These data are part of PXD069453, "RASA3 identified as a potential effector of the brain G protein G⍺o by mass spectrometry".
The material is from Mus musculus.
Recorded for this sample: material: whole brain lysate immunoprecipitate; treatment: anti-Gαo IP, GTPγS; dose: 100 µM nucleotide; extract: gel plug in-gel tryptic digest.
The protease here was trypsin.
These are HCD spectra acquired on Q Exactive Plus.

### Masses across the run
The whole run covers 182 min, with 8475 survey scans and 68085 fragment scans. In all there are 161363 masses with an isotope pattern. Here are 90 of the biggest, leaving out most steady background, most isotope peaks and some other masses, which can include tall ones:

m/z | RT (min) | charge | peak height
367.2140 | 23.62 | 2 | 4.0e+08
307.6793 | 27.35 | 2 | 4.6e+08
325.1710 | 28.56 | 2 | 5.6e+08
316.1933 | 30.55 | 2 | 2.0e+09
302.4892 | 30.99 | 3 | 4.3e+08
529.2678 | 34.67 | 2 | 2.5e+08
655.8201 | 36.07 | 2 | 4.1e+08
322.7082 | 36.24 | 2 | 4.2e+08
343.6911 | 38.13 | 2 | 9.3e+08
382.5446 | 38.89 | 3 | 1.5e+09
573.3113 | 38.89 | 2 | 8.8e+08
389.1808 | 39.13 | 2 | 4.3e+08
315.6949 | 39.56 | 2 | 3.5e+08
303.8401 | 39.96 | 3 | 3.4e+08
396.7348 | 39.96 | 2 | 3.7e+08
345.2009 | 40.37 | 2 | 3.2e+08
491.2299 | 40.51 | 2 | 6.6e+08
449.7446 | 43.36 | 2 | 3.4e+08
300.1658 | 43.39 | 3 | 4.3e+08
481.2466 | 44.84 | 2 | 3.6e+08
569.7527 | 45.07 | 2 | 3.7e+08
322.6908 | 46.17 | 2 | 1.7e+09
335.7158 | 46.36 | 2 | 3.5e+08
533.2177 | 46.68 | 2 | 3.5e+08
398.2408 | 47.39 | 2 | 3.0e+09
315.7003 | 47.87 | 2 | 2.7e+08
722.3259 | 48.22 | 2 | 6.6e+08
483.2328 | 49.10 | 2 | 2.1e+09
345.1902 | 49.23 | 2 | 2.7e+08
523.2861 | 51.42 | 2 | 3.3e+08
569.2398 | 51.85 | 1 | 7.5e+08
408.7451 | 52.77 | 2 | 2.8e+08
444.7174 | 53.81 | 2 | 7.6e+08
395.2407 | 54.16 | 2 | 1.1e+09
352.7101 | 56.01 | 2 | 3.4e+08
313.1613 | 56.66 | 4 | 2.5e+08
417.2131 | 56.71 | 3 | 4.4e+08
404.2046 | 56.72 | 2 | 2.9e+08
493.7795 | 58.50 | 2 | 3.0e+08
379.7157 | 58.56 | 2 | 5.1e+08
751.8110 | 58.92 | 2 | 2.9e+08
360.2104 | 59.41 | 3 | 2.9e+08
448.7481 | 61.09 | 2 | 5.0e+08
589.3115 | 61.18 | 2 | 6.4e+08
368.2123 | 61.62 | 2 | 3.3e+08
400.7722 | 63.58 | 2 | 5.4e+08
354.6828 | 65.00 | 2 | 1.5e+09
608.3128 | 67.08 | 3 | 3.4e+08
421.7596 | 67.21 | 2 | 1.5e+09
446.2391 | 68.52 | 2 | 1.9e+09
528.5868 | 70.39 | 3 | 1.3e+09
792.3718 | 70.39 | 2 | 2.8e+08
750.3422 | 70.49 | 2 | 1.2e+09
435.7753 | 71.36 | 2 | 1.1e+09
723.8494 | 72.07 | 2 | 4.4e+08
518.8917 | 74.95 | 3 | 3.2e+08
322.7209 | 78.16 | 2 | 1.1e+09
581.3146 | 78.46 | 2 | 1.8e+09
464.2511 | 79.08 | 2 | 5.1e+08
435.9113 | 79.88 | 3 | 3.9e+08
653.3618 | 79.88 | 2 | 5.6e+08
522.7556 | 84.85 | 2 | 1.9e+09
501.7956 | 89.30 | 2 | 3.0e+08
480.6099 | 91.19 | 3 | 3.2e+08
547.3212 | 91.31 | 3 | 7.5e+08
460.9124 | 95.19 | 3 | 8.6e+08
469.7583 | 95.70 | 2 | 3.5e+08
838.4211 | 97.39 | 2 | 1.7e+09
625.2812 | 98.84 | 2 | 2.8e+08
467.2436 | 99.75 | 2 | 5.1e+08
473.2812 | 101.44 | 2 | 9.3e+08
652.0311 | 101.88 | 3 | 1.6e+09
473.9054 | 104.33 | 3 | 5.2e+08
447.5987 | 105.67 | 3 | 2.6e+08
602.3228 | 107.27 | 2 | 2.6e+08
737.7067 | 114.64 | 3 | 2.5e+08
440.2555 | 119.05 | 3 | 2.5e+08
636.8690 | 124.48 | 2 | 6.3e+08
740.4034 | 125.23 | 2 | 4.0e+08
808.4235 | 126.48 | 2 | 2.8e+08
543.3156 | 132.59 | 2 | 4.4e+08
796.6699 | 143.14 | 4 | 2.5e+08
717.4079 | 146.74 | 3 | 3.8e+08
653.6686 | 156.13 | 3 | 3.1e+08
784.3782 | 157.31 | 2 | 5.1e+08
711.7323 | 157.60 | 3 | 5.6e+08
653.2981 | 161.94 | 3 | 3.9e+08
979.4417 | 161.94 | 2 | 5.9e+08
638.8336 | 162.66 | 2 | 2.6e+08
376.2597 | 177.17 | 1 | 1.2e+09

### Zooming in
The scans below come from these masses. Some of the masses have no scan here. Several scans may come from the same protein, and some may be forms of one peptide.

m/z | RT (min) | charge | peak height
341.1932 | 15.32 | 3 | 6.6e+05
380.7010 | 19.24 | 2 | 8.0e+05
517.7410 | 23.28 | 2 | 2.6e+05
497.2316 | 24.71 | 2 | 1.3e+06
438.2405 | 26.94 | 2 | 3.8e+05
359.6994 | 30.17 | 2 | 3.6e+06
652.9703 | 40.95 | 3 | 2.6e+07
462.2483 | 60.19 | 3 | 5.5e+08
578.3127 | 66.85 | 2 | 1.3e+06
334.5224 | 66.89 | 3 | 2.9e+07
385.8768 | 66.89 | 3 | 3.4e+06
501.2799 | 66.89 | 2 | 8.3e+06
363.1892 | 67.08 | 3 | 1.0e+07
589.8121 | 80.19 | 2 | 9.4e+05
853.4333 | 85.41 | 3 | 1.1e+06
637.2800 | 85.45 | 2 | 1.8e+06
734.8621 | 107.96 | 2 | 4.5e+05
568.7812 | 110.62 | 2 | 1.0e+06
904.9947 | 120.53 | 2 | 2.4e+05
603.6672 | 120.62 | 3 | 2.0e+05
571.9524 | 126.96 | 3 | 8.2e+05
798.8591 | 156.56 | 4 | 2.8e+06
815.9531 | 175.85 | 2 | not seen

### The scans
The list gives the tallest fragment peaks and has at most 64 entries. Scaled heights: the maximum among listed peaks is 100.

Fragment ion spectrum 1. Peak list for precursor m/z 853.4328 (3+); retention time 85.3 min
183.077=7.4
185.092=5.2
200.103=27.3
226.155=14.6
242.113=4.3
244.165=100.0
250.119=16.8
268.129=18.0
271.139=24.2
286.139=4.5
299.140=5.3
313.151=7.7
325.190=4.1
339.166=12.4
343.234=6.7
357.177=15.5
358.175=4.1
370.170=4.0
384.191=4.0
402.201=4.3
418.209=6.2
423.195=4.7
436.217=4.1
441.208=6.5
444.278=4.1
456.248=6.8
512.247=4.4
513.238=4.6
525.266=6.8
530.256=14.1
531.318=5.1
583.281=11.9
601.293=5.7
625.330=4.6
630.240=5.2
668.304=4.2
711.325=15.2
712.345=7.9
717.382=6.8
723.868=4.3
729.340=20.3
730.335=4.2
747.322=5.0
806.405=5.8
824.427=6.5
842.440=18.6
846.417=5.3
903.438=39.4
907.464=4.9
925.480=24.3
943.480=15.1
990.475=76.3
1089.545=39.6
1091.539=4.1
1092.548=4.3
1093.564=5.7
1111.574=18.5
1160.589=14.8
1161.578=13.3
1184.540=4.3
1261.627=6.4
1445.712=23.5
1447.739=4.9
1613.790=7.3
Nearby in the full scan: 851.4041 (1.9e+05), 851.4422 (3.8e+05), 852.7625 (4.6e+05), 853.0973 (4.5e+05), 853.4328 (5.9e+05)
Peptide call: no reliable match

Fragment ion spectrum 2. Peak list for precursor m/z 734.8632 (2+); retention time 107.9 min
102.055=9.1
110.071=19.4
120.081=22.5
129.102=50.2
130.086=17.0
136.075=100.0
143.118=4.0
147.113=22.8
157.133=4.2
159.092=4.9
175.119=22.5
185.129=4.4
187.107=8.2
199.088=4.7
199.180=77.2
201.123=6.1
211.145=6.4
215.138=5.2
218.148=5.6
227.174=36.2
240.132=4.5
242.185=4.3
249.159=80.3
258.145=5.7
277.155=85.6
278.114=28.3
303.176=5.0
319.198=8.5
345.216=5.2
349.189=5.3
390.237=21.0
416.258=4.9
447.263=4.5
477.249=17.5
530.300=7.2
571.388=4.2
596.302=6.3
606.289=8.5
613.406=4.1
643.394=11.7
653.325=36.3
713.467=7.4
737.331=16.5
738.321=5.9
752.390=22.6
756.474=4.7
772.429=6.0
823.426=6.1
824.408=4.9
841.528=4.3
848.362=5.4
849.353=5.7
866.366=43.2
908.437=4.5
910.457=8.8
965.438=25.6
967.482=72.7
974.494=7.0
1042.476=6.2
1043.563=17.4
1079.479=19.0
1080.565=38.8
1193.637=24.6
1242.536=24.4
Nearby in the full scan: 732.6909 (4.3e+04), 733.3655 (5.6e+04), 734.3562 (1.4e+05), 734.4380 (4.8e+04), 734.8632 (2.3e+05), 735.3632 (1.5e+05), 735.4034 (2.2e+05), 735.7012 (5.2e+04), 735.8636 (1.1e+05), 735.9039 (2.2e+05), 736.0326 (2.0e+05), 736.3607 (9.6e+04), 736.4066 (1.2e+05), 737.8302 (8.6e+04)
Peptide call: LLYNVEMEQMAK
P(correct): 99%
Alternatives: none found
From: Brefeldin A-inhibited guanine nucleotide-exchange protein 2 (Arfgef2, A2A5R2)
Assigned peaks:
136.075,imm Y
199.180,a2
129.102,y1-H2O
866.366,y7
227.174,b2
965.438,y8
1242.536,y10
147.113,y1
390.237,b3
1079.479,y9
477.249,y4
130.086,y1-NH3
737.331,y6
102.055,imm E
606.289,y5
201.123,y2-NH3
849.353,y7-NH3
218.148,y2
848.362,y7-H2O
349.189,y3
Likely interfering peptide: VETLHDFEAANSDELNLQR, 3+, precursor 734.35. Ions: y1 175.119, y2 303.176, y3 416.258, y4 530.300, y6 772.429, b9 1042.476

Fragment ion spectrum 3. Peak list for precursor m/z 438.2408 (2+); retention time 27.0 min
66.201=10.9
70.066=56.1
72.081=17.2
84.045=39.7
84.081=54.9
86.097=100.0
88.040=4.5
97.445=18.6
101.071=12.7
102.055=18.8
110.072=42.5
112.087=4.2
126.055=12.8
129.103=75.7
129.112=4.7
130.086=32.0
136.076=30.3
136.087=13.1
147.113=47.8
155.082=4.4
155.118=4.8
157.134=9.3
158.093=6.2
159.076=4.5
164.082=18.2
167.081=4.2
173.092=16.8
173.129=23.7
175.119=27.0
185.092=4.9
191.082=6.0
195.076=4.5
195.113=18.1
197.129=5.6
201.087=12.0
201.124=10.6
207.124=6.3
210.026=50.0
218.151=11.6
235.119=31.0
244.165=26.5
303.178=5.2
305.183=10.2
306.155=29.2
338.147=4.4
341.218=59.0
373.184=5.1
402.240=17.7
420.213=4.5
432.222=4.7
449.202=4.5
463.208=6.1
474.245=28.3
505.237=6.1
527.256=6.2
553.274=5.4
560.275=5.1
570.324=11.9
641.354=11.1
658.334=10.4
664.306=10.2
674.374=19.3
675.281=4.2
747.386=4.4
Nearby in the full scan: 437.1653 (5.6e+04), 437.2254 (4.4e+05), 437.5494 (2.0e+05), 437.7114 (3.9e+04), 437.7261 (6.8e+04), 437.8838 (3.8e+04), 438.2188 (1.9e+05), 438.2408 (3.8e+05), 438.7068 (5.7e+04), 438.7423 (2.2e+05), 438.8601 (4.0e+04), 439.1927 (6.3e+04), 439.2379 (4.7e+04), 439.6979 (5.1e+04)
Peptide call: [+26.0157]-HAAPAPSAK
P(correct): 85%
Alternatives: other (prob. 15%)
From: Dihydropyrimidinase-related protein 1 (Crmp1, P97427)
Assigned peaks:
129.103,y1-H2O
70.066,imm P
84.081,imm K-NH3
147.113,y1
110.072,imm H
130.086,y1-NH3
235.119,b2
306.155,b3
474.245,b5
164.082,b1
402.240,y4
136.087,a1
570.324,y6
218.151,y2
641.354,y7
201.124,y2-NH3
658.334,b7
305.183,y3
207.124,a2

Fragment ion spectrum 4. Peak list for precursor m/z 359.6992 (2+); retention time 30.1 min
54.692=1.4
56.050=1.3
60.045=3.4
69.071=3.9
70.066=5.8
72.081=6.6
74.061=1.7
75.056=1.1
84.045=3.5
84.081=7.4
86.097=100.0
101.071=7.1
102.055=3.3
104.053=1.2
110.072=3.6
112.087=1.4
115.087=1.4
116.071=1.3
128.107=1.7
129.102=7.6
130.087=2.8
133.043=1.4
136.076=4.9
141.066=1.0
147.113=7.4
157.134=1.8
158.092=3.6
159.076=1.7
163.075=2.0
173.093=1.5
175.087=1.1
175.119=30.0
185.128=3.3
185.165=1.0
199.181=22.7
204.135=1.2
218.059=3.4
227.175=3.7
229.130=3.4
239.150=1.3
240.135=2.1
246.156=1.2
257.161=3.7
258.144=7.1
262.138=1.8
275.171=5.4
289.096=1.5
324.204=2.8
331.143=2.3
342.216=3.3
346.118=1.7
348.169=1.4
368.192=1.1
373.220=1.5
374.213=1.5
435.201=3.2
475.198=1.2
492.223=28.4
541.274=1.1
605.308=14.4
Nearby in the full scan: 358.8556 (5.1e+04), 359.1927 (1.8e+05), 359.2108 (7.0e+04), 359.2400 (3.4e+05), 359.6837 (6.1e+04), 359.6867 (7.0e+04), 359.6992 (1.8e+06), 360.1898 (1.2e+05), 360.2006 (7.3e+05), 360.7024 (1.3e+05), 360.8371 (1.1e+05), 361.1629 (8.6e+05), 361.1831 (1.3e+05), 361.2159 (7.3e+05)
Peptide call: IAC[+57.0215]GLGK
P(correct): 45%
Alternatives: other (prob. 55%)
From: JNK1/MAPK8-associated membrane protein (Jkamp, Q8BI36), if the peptide is right
Assigned peaks:
86.097,imm L/I
605.308,y6
129.102,y1-H2O
84.081,imm K-NH3
147.113,y1
185.128,b2
130.087,y1-NH3
331.143,internal C[+57.0215]GL
157.134,a2
289.096,internal AC[+57.0215]G
133.043,imm C(cam)
204.135,y2

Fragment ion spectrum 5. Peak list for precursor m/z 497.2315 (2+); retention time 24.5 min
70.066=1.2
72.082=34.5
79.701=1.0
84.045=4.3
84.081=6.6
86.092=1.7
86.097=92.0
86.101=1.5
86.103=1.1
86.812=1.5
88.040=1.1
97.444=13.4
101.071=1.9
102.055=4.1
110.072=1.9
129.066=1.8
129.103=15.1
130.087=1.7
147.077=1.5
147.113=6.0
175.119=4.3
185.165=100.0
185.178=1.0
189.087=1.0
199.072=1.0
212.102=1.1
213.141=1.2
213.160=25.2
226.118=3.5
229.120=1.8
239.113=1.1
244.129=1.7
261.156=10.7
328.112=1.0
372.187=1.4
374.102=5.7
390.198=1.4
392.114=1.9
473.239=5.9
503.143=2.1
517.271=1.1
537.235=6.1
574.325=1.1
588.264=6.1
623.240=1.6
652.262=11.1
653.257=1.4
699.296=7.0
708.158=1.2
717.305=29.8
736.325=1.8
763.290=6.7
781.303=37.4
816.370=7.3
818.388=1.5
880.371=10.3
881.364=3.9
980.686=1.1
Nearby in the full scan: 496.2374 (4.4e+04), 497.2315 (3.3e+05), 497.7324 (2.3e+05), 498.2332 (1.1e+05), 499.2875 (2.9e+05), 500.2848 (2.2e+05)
Peptide call: LVEDM[+15.9949]ENK
P(correct): 99%
Alternatives: none found
From: F-actin-capping protein subunit beta (Capzb, P47757)
Assigned peaks:
185.165,a2
86.097,imm L/I
781.303,y6
72.082,imm V
717.305,y6-CH4SO
213.160,b2
129.103,y1-H2O
652.262,y5
261.156,y2
880.371,y7
816.370,y7-CH4SO
763.290,y6-H2O
84.081,imm K-NH3
588.264,y5-CH4SO
537.235,y4
147.113,y1
473.239,y4-CH4SO
374.102,internal EDM[+15.9949]-H2O
84.045,imm E-H2O
102.055,imm E
392.114,internal EDM[+15.9949]
229.120,internal VE
130.087,y1-NH3
244.129,y2-NH3
372.187,y3-H2O
390.198,y3
88.040,imm D

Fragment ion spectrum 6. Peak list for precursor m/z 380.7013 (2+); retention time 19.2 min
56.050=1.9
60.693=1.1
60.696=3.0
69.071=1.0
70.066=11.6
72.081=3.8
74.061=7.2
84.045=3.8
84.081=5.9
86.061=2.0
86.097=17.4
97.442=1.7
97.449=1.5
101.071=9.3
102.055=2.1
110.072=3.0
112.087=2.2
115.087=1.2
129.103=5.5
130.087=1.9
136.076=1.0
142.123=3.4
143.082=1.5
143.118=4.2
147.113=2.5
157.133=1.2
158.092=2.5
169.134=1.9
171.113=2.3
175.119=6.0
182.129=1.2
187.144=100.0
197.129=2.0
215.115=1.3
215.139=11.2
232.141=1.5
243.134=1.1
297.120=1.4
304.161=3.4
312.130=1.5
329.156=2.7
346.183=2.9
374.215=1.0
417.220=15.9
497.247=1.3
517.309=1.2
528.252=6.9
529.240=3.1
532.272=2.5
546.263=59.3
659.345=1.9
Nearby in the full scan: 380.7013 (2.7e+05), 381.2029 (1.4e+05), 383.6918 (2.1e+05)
Peptide call: TIEANGR
P(correct): 99%
Alternatives: none found
From: Dihydropyrimidinase-related protein 1 (Crmp1, P97427)
Assigned peaks:
187.144,a2
546.263,y5
86.097,imm L/I
417.220,y4
215.139,b2
74.061,a1
528.252,y5-H2O
175.119,y1
84.045,imm E-H2O
529.240,y5-NH3
346.183,y3
329.156,y3-NH3
158.092,y1-NH3
112.087,imm R-NH3
102.055,imm E
197.129,b2-H2O
659.345,y6
232.141,y2
215.115,y2-NH3
243.134,internal IE

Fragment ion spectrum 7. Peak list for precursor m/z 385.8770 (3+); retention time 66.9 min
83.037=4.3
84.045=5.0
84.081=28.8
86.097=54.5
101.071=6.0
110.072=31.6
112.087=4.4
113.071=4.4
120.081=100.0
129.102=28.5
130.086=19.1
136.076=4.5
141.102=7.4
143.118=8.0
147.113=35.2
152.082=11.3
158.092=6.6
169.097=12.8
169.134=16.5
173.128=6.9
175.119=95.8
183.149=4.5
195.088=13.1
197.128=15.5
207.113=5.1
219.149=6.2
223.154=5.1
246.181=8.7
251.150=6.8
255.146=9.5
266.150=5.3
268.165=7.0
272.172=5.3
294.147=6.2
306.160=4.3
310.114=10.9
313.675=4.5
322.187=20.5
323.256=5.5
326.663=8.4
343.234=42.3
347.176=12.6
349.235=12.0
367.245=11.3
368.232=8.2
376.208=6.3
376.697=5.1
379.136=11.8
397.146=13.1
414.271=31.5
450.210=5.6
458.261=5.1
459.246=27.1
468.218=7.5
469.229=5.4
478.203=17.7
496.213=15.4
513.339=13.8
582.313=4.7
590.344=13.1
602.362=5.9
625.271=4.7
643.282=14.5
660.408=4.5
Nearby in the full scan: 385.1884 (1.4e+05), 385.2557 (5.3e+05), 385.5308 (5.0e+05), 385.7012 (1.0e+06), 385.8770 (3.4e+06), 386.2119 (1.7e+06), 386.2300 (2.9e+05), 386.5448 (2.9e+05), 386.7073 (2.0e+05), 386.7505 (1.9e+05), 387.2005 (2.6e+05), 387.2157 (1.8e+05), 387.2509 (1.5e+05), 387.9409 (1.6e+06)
Peptide call: GHDSVFVAPVK
P(correct): 99%
Alternatives: none found
From: Microtubule-associated protein 6 (Map6, Q7TSJ2)
Assigned peaks:
120.081,imm F
343.234,y3
147.113,y1
110.072,imm H
414.271,y4
84.081,imm K-NH3
129.102,y1-H2O
130.086,y1-NH3
478.203,b5-H2O
169.134,internal PV-CO
197.128,internal PV
496.213,b5
643.282,b6
513.339,y5
195.088,b2
397.146,b4
169.097,internal AP
379.136,b4-H2O
310.114,b3
246.181,y2
468.218,a5
141.102,internal AP-CO
268.165,internal VAP
625.271,b6-H2O
660.408,y6

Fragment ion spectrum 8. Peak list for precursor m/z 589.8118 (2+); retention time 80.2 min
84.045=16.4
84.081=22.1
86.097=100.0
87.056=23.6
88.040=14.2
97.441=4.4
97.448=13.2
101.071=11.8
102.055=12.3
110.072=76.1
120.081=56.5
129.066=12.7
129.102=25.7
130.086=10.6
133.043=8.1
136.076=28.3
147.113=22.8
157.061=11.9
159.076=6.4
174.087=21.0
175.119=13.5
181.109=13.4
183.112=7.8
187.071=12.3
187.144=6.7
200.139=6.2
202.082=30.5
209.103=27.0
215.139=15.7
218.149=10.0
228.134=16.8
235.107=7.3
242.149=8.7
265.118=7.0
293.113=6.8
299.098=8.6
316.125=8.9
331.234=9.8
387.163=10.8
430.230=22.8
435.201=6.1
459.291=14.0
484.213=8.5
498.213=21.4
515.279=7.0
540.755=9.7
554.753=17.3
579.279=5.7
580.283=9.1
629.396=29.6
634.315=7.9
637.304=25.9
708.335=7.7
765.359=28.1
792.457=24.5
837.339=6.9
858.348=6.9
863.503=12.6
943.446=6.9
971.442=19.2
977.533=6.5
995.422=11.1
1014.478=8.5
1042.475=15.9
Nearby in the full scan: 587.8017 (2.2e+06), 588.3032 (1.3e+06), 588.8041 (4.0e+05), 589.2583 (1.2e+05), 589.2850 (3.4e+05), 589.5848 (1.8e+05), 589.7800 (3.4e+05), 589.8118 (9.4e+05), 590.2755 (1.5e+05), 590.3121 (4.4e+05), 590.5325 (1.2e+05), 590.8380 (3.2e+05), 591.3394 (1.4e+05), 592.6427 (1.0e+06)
Peptide call: NSNAYGIGALAK
P(correct): 99%
Alternatives: none found
From: Protein FAM131B (Fam131b, Q3TY60)
Assigned peaks:
86.097,imm L/I
202.082,b2
629.396,y7
136.076,imm Y
129.102,y1-H2O
792.457,y8
87.056,a1
147.113,y1
84.081,imm K-NH3
174.087,a2
228.134,internal GIG
459.291,y5
863.503,y9
387.163,b4
130.086,y1-NH3
218.149,y2
331.234,y3
316.125,b3
242.149,internal IGA
299.098,b3-NH3
977.533,y10
200.139,y2-H2O

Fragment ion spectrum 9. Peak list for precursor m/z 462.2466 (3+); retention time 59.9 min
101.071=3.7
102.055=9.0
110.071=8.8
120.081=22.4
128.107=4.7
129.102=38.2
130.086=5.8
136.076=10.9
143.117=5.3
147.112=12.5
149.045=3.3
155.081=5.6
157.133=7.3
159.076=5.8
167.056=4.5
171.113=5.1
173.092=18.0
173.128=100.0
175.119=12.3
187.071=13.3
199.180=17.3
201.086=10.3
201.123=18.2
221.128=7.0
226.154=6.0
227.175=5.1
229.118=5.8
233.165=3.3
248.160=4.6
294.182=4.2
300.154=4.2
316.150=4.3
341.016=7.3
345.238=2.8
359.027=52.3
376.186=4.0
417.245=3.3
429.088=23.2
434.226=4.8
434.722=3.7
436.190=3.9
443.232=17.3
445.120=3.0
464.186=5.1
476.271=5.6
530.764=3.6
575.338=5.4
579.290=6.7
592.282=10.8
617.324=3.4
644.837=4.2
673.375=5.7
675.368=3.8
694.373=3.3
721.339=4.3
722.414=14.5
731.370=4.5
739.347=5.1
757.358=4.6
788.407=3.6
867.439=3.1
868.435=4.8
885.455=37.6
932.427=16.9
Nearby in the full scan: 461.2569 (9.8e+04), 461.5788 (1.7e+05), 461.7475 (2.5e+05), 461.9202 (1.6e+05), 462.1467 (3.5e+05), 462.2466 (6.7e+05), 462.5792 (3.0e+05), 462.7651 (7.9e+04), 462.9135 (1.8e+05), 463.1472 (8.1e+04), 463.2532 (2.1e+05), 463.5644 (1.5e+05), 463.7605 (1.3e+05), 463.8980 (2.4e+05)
Peptide call: SLDAIPDNHKFK
P(correct): 99%
Alternatives: none found
From: F-actin-capping protein subunit beta (Capzb, P47757)
Assigned peaks:
173.128,a2
129.102,y1-H2O
885.455,y7
120.081,imm F
201.123,b2
443.232,y7++
147.112,y1
592.282,internal PDNHK
110.071,imm H
130.086,y1-NH3
673.375,y5
739.347,internal PDNHKF
464.186,internal PDNH
868.435,y7-NH3
434.226,y7-H2O++
316.150,b3
294.182,y2
300.154,internal LDA
434.722,y7-NH3++
788.407,y6
867.439,y7-H2O

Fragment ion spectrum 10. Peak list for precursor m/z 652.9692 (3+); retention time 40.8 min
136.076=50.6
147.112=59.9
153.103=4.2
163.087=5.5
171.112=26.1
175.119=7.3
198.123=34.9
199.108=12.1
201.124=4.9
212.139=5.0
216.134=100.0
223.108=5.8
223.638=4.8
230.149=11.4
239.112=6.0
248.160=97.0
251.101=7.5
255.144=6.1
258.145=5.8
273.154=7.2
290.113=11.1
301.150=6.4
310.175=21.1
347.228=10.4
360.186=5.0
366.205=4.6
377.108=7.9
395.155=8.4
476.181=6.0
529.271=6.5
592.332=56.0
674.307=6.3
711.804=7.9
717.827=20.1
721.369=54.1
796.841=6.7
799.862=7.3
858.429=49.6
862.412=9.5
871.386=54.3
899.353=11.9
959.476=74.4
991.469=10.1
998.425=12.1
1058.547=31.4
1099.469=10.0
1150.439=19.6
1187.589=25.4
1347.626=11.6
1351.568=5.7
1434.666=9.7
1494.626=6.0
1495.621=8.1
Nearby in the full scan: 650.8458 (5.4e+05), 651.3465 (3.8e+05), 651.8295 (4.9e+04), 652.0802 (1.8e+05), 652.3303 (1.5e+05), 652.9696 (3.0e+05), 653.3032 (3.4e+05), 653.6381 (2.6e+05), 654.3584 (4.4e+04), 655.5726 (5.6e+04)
Peptide call: unknown

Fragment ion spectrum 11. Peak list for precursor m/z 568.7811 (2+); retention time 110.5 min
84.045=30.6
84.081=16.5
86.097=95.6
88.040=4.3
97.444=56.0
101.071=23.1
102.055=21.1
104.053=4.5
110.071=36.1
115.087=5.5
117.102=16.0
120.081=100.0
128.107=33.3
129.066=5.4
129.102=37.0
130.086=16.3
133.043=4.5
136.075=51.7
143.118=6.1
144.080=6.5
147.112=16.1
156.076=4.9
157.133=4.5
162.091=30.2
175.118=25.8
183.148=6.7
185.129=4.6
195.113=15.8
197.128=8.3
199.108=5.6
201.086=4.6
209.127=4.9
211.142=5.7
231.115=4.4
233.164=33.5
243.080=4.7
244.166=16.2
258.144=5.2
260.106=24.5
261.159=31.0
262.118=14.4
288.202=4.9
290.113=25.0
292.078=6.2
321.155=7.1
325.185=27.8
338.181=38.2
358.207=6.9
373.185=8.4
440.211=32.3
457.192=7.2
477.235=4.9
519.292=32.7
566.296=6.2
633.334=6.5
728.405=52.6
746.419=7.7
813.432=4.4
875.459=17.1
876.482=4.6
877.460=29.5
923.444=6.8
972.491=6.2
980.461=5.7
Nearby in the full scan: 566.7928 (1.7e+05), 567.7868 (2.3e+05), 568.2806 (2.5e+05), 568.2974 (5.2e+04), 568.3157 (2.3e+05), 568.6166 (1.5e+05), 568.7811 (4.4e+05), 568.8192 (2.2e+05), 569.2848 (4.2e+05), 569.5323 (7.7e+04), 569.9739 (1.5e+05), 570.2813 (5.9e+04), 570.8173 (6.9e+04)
Peptide call: VC[+57.0215]MLNPFQK
P(correct): 99%
Alternatives: none found
From: Endothelin receptor type B (Ednrb, P48302)
Assigned peaks:
120.081,imm F
86.097,imm L/I
129.102,y1-H2O
519.292,y4
84.045,imm Q-NH3
877.460,y7
325.185,internal LNP
260.106,b2
101.071,imm Q
84.081,imm K-NH3
130.086,y1-NH3
147.112,y1
373.185,internal PFQ
746.419,y6
633.334,y5
258.144,y2-NH3
133.043,imm C(cam)
104.053,imm M

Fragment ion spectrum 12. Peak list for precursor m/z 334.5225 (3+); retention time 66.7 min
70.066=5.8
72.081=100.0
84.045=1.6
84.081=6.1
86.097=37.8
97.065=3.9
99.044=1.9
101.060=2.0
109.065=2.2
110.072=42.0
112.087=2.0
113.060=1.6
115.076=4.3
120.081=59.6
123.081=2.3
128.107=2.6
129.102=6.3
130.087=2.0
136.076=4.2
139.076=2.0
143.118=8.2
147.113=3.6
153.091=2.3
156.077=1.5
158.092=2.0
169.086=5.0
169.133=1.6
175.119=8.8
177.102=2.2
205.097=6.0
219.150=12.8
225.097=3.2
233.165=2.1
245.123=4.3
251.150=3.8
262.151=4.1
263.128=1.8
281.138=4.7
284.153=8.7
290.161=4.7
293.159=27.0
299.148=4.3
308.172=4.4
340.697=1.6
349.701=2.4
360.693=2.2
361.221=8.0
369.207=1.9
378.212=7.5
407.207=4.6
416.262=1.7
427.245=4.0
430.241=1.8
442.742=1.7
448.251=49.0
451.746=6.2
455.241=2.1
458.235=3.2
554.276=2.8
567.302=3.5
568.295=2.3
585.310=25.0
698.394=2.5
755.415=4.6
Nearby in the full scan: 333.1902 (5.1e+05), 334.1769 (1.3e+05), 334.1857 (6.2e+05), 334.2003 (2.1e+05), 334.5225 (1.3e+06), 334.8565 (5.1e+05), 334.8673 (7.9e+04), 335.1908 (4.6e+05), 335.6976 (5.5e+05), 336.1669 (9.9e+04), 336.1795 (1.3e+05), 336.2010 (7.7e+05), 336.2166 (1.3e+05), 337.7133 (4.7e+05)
Peptide call: VFGLHSVSR
P(correct): 99%
Alternatives: none found
From: Dihydropyrimidinase-related protein 1 (Crmp1, P97427)
Assigned peaks:
72.081,imm V
120.081,imm F
448.251,y4
110.072,imm H
86.097,imm L/I
293.159,y5++
585.310,y5
219.150,a2
175.119,y1
284.153,y5-H2O++
361.221,y3
378.212,y7++
451.746,y8++
205.097,internal FG
755.415,y7
308.172,internal GLH
245.123,y2-NH3
262.151,y2
251.150,internal LH
567.302,y5-H2O
225.097,internal HS
698.394,y6
349.701,y6++
177.102,internal FG-CO
455.241,internal FGLH
158.092,y1-NH3
112.087,imm R-NH3
369.207,y7-H2O++
430.241,y4-H2O
442.742,y8-H2O++
340.697,y6-H2O++

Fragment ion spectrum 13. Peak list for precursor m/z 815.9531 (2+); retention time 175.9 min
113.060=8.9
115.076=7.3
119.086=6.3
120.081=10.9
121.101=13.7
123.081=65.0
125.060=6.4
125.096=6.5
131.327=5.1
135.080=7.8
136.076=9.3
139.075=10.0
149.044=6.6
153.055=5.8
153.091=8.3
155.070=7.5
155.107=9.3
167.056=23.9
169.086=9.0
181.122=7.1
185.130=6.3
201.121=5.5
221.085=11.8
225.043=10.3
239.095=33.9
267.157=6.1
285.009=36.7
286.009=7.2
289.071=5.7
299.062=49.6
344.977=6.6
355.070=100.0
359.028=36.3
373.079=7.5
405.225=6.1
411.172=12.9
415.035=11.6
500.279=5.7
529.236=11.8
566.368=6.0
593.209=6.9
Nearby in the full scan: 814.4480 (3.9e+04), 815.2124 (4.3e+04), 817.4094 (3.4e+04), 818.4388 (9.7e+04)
Peptide call: no reliable match

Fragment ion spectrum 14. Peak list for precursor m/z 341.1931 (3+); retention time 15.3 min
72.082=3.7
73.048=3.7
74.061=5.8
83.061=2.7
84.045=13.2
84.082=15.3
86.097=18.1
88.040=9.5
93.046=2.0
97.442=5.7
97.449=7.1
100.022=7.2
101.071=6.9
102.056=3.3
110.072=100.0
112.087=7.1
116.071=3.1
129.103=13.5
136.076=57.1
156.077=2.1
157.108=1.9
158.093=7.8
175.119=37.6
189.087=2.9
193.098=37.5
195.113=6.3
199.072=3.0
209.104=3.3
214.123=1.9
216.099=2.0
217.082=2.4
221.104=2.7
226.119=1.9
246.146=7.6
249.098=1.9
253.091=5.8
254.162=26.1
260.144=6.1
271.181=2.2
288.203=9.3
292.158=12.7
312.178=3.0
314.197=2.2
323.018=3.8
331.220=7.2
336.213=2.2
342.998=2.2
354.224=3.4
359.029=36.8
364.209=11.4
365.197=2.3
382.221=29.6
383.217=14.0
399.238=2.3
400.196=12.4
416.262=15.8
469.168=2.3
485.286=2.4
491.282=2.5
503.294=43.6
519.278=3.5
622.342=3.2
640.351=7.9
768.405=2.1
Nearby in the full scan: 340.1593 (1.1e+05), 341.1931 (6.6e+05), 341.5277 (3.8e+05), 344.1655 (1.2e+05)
Peptide call: RPQHSQLR
P(correct): 99%
Alternatives: none found
From: Brefeldin A-inhibited guanine nucleotide-exchange protein 2 (Arfgef2, A2A5R2)
Assigned peaks:
110.072,imm H
503.294,y4
175.119,y1
382.221,b3
254.162,b2
86.097,imm L/I
416.262,y3
84.045,imm Q-NH3
364.209,b3-H2O
288.203,y2
640.351,y5
158.093,y1-NH3
112.087,imm R-NH3
101.071,imm Q
260.144,b4++
519.278,b4
354.224,a3
622.342,y5-H2O
491.282,a4
485.286,y4-H2O
399.238,y3-NH3
365.197,b3-NH3
216.099,internal SQ
226.119,internal PQ
214.123,y5+++
157.108,y1-H2O

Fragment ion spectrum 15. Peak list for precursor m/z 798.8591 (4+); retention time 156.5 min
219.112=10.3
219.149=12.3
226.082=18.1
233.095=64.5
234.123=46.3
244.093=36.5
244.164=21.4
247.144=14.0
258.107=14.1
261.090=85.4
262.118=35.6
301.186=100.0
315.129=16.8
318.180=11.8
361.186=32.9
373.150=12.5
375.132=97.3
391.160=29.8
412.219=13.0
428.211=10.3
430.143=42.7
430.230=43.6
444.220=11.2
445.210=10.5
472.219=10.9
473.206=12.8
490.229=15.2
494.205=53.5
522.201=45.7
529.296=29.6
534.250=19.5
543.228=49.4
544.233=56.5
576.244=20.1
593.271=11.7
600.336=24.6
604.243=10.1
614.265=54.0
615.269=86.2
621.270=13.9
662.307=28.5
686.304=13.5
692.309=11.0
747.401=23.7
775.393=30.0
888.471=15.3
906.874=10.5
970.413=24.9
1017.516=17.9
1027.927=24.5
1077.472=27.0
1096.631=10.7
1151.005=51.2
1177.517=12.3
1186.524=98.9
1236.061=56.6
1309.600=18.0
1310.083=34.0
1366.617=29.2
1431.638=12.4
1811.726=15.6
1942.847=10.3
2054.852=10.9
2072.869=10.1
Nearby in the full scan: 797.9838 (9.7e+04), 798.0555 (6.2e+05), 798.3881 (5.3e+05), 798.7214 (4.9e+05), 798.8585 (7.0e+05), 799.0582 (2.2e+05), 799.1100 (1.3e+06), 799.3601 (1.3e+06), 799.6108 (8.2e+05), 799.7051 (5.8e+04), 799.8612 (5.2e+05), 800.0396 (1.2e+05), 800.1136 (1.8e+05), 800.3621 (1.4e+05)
Peptide call: no reliable match

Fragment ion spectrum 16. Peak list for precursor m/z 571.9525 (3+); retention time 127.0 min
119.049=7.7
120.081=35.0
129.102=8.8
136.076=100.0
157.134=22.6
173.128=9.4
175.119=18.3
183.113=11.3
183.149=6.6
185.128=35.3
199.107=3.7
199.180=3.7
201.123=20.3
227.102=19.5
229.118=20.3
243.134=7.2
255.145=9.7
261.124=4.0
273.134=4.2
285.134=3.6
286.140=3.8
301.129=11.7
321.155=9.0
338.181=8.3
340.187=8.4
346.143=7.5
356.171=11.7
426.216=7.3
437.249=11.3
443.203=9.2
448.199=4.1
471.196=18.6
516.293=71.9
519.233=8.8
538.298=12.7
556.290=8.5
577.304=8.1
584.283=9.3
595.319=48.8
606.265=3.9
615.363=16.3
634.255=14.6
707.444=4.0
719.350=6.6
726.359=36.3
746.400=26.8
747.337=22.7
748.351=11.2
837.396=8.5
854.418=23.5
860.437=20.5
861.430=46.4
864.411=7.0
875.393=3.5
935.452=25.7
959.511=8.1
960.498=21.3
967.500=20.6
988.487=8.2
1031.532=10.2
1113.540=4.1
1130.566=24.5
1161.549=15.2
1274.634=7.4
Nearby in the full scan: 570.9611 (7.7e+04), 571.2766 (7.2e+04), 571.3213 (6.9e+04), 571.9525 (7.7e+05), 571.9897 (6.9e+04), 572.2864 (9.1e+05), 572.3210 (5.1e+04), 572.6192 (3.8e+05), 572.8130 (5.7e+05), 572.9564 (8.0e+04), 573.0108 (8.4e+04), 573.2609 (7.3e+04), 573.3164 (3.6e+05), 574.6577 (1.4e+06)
Peptide call: IDAFHYIQMGTVYR
P(correct): 99%
Alternatives: none found
From: 5'-nucleotidase domain-containing protein 3 (Nt5dc3, Q3UHB1)
Assigned peaks:
136.076,imm Y
595.319,y5
726.359,y6
120.081,imm F
1130.566,y9
854.418,y7
960.498,a8
967.500,y8
860.437,b7
201.123,a2
229.118,b2
471.196,internal DAFH
175.119,y1
538.298,y4
301.129,internal HY
356.171,internal AFH
437.249,y3
584.283,b5
321.155,y2-NH3
519.233,internal AFHY
556.290,a5
837.396,y7-NH3
338.181,y2
988.487,b8
577.304,y5-H2O
273.134,internal HY-CO
448.199,internal FHY
1113.540,y9-NH3
285.134,internal FH

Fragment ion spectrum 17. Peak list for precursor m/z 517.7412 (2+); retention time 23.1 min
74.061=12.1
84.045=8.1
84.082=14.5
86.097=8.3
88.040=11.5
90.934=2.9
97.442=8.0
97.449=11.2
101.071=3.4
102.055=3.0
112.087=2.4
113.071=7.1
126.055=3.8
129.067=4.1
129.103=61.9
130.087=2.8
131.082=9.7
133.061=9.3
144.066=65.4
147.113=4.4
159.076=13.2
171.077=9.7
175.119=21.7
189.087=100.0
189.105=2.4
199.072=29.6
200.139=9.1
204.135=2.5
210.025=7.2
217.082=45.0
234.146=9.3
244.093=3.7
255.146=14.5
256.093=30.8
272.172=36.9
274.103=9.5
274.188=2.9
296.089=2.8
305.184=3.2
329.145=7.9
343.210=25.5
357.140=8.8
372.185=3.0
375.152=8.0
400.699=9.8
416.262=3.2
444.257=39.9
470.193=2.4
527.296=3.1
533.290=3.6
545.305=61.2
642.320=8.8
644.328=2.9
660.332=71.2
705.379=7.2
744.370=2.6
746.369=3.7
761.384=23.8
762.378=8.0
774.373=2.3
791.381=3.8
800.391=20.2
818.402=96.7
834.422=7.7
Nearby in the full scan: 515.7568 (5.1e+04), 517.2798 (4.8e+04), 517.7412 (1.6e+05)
Peptide call: DTGTDTTAPR
P(correct): 99%
Alternatives: none found
From: Microtubule-associated protein 6 (Map6, Q7TSJ2)
Assigned peaks:
189.087,a2
818.402,y8
660.332,y6
545.305,y5
217.082,b2
444.257,y4
272.172,y2
256.093,b3-H2O
199.072,b2-H2O
343.210,y3
761.384,y7
175.119,y1
800.391,y8-H2O
255.146,y2-NH3
159.076,internal TG
74.061,imm T
88.040,a1
400.699,y8-H2O++
131.082,internal TG-CO
274.103,b3
642.320,y6-H2O
357.140,b4-H2O
375.152,b4
527.296,y5-H2O
372.185,y7-H2O++
112.087,imm R-NH3

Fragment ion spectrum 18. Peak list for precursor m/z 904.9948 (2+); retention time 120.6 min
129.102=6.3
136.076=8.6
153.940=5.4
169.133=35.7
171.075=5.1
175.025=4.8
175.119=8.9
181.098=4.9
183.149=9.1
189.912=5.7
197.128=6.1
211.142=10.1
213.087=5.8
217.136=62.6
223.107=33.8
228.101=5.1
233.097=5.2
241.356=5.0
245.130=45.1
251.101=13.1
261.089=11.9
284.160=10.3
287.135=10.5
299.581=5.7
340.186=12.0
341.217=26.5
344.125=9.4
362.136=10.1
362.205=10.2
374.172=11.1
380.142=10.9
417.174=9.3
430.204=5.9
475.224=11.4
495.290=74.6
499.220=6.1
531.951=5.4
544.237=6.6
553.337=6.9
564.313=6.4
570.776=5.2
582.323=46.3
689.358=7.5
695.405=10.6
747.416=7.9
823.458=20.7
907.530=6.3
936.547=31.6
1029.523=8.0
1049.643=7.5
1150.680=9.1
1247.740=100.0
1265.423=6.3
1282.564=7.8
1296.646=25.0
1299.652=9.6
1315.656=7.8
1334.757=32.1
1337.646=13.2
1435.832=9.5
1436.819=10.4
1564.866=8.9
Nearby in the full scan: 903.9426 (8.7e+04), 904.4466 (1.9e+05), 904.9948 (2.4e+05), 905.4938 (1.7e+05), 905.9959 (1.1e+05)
Peptide call: IMETSPTLLQISPGPPK
P(correct): 99%
Alternatives: none found
From: Rab11 family-interacting protein 5 (Rab11fip5, Q8R361)
Assigned peaks:
1247.740,y12
495.290,y5
217.136,a2
582.323,y6
245.130,b2
1334.757,y13
936.547,y9
341.217,y3
823.458,y8
261.089,internal ME
475.224,b4
374.172,b3
695.405,y7
362.136,internal MET
1435.832,y14
344.125,internal MET-H2O
1150.680,y11
1564.866,y15
1049.643,y10
544.237,b5-H2O
564.313,y6-H2O
129.102,y1-H2O
233.097,internal ME-CO

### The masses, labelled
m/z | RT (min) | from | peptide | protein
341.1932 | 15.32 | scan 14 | RPQHSQLR | Arfgef2
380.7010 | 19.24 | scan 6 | TIEANGR | Crmp1
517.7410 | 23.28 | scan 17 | DTGTDTTAPR | Map6
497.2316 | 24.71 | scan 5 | LVEDM[+15.9949]ENK | Capzb
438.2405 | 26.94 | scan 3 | [+26.0157]-HAAPAPSAK | Crmp1
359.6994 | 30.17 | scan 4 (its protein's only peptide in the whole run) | IAC[+57.0215]GLGK (only a guess) | Jkamp, if the peptide is right (rests on one peptide)
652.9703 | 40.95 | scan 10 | unknown | -
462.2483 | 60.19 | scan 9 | SLDAIPDNHKFK | Capzb
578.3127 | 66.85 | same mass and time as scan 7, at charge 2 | GHDSVFVAPVK | Map6
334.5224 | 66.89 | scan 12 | VFGLHSVSR | Crmp1
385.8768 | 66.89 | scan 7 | GHDSVFVAPVK | Map6
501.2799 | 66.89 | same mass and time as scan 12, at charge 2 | VFGLHSVSR | Crmp1
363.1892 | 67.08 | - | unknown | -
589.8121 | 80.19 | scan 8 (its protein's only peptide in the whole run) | NSNAYGIGALAK | Fam131b (rests on one peptide)
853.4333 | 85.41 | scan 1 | unknown | -
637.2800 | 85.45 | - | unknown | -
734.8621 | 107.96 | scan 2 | LLYNVEMEQMAK | Arfgef2
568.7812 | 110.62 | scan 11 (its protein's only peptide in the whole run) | VC[+57.0215]MLNPFQK | Ednrb (rests on one peptide)
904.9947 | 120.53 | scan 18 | IMETSPTLLQISPGPPK | Rab11fip5
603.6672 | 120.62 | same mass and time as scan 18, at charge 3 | IMETSPTLLQISPGPPK | Rab11fip5
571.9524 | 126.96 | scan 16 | IDAFHYIQMGTVYR | Nt5dc3
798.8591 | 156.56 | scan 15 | unknown | -
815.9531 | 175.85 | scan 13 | unknown | -

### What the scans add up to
- Scans 2 and 14: 2 peptides of Brefeldin A-inhibited guanine nucleotide-exchange protein 2 (Arfgef2, A2A5R2). These scans cover residues 26-33 and 861-872 of its 1792 residues.
- Scans 3, 6 and 12: 3 peptides of Dihydropyrimidinase-related protein 1 (Crmp1, P97427). These scans cover residues 57-63, 488-496 and 512-520 of its 572 residues.
- Scans 5 and 9: 2 peptides of F-actin-capping protein subunit beta (Capzb, P47757). These scans cover residues 216-223 and 245-256 of its 277 residues.
- Scans 7 and 17: 2 peptides of Microtubule-associated protein 6 (Map6, Q7TSJ2). These scans cover residues 773-782 and 786-796 of its 906 residues.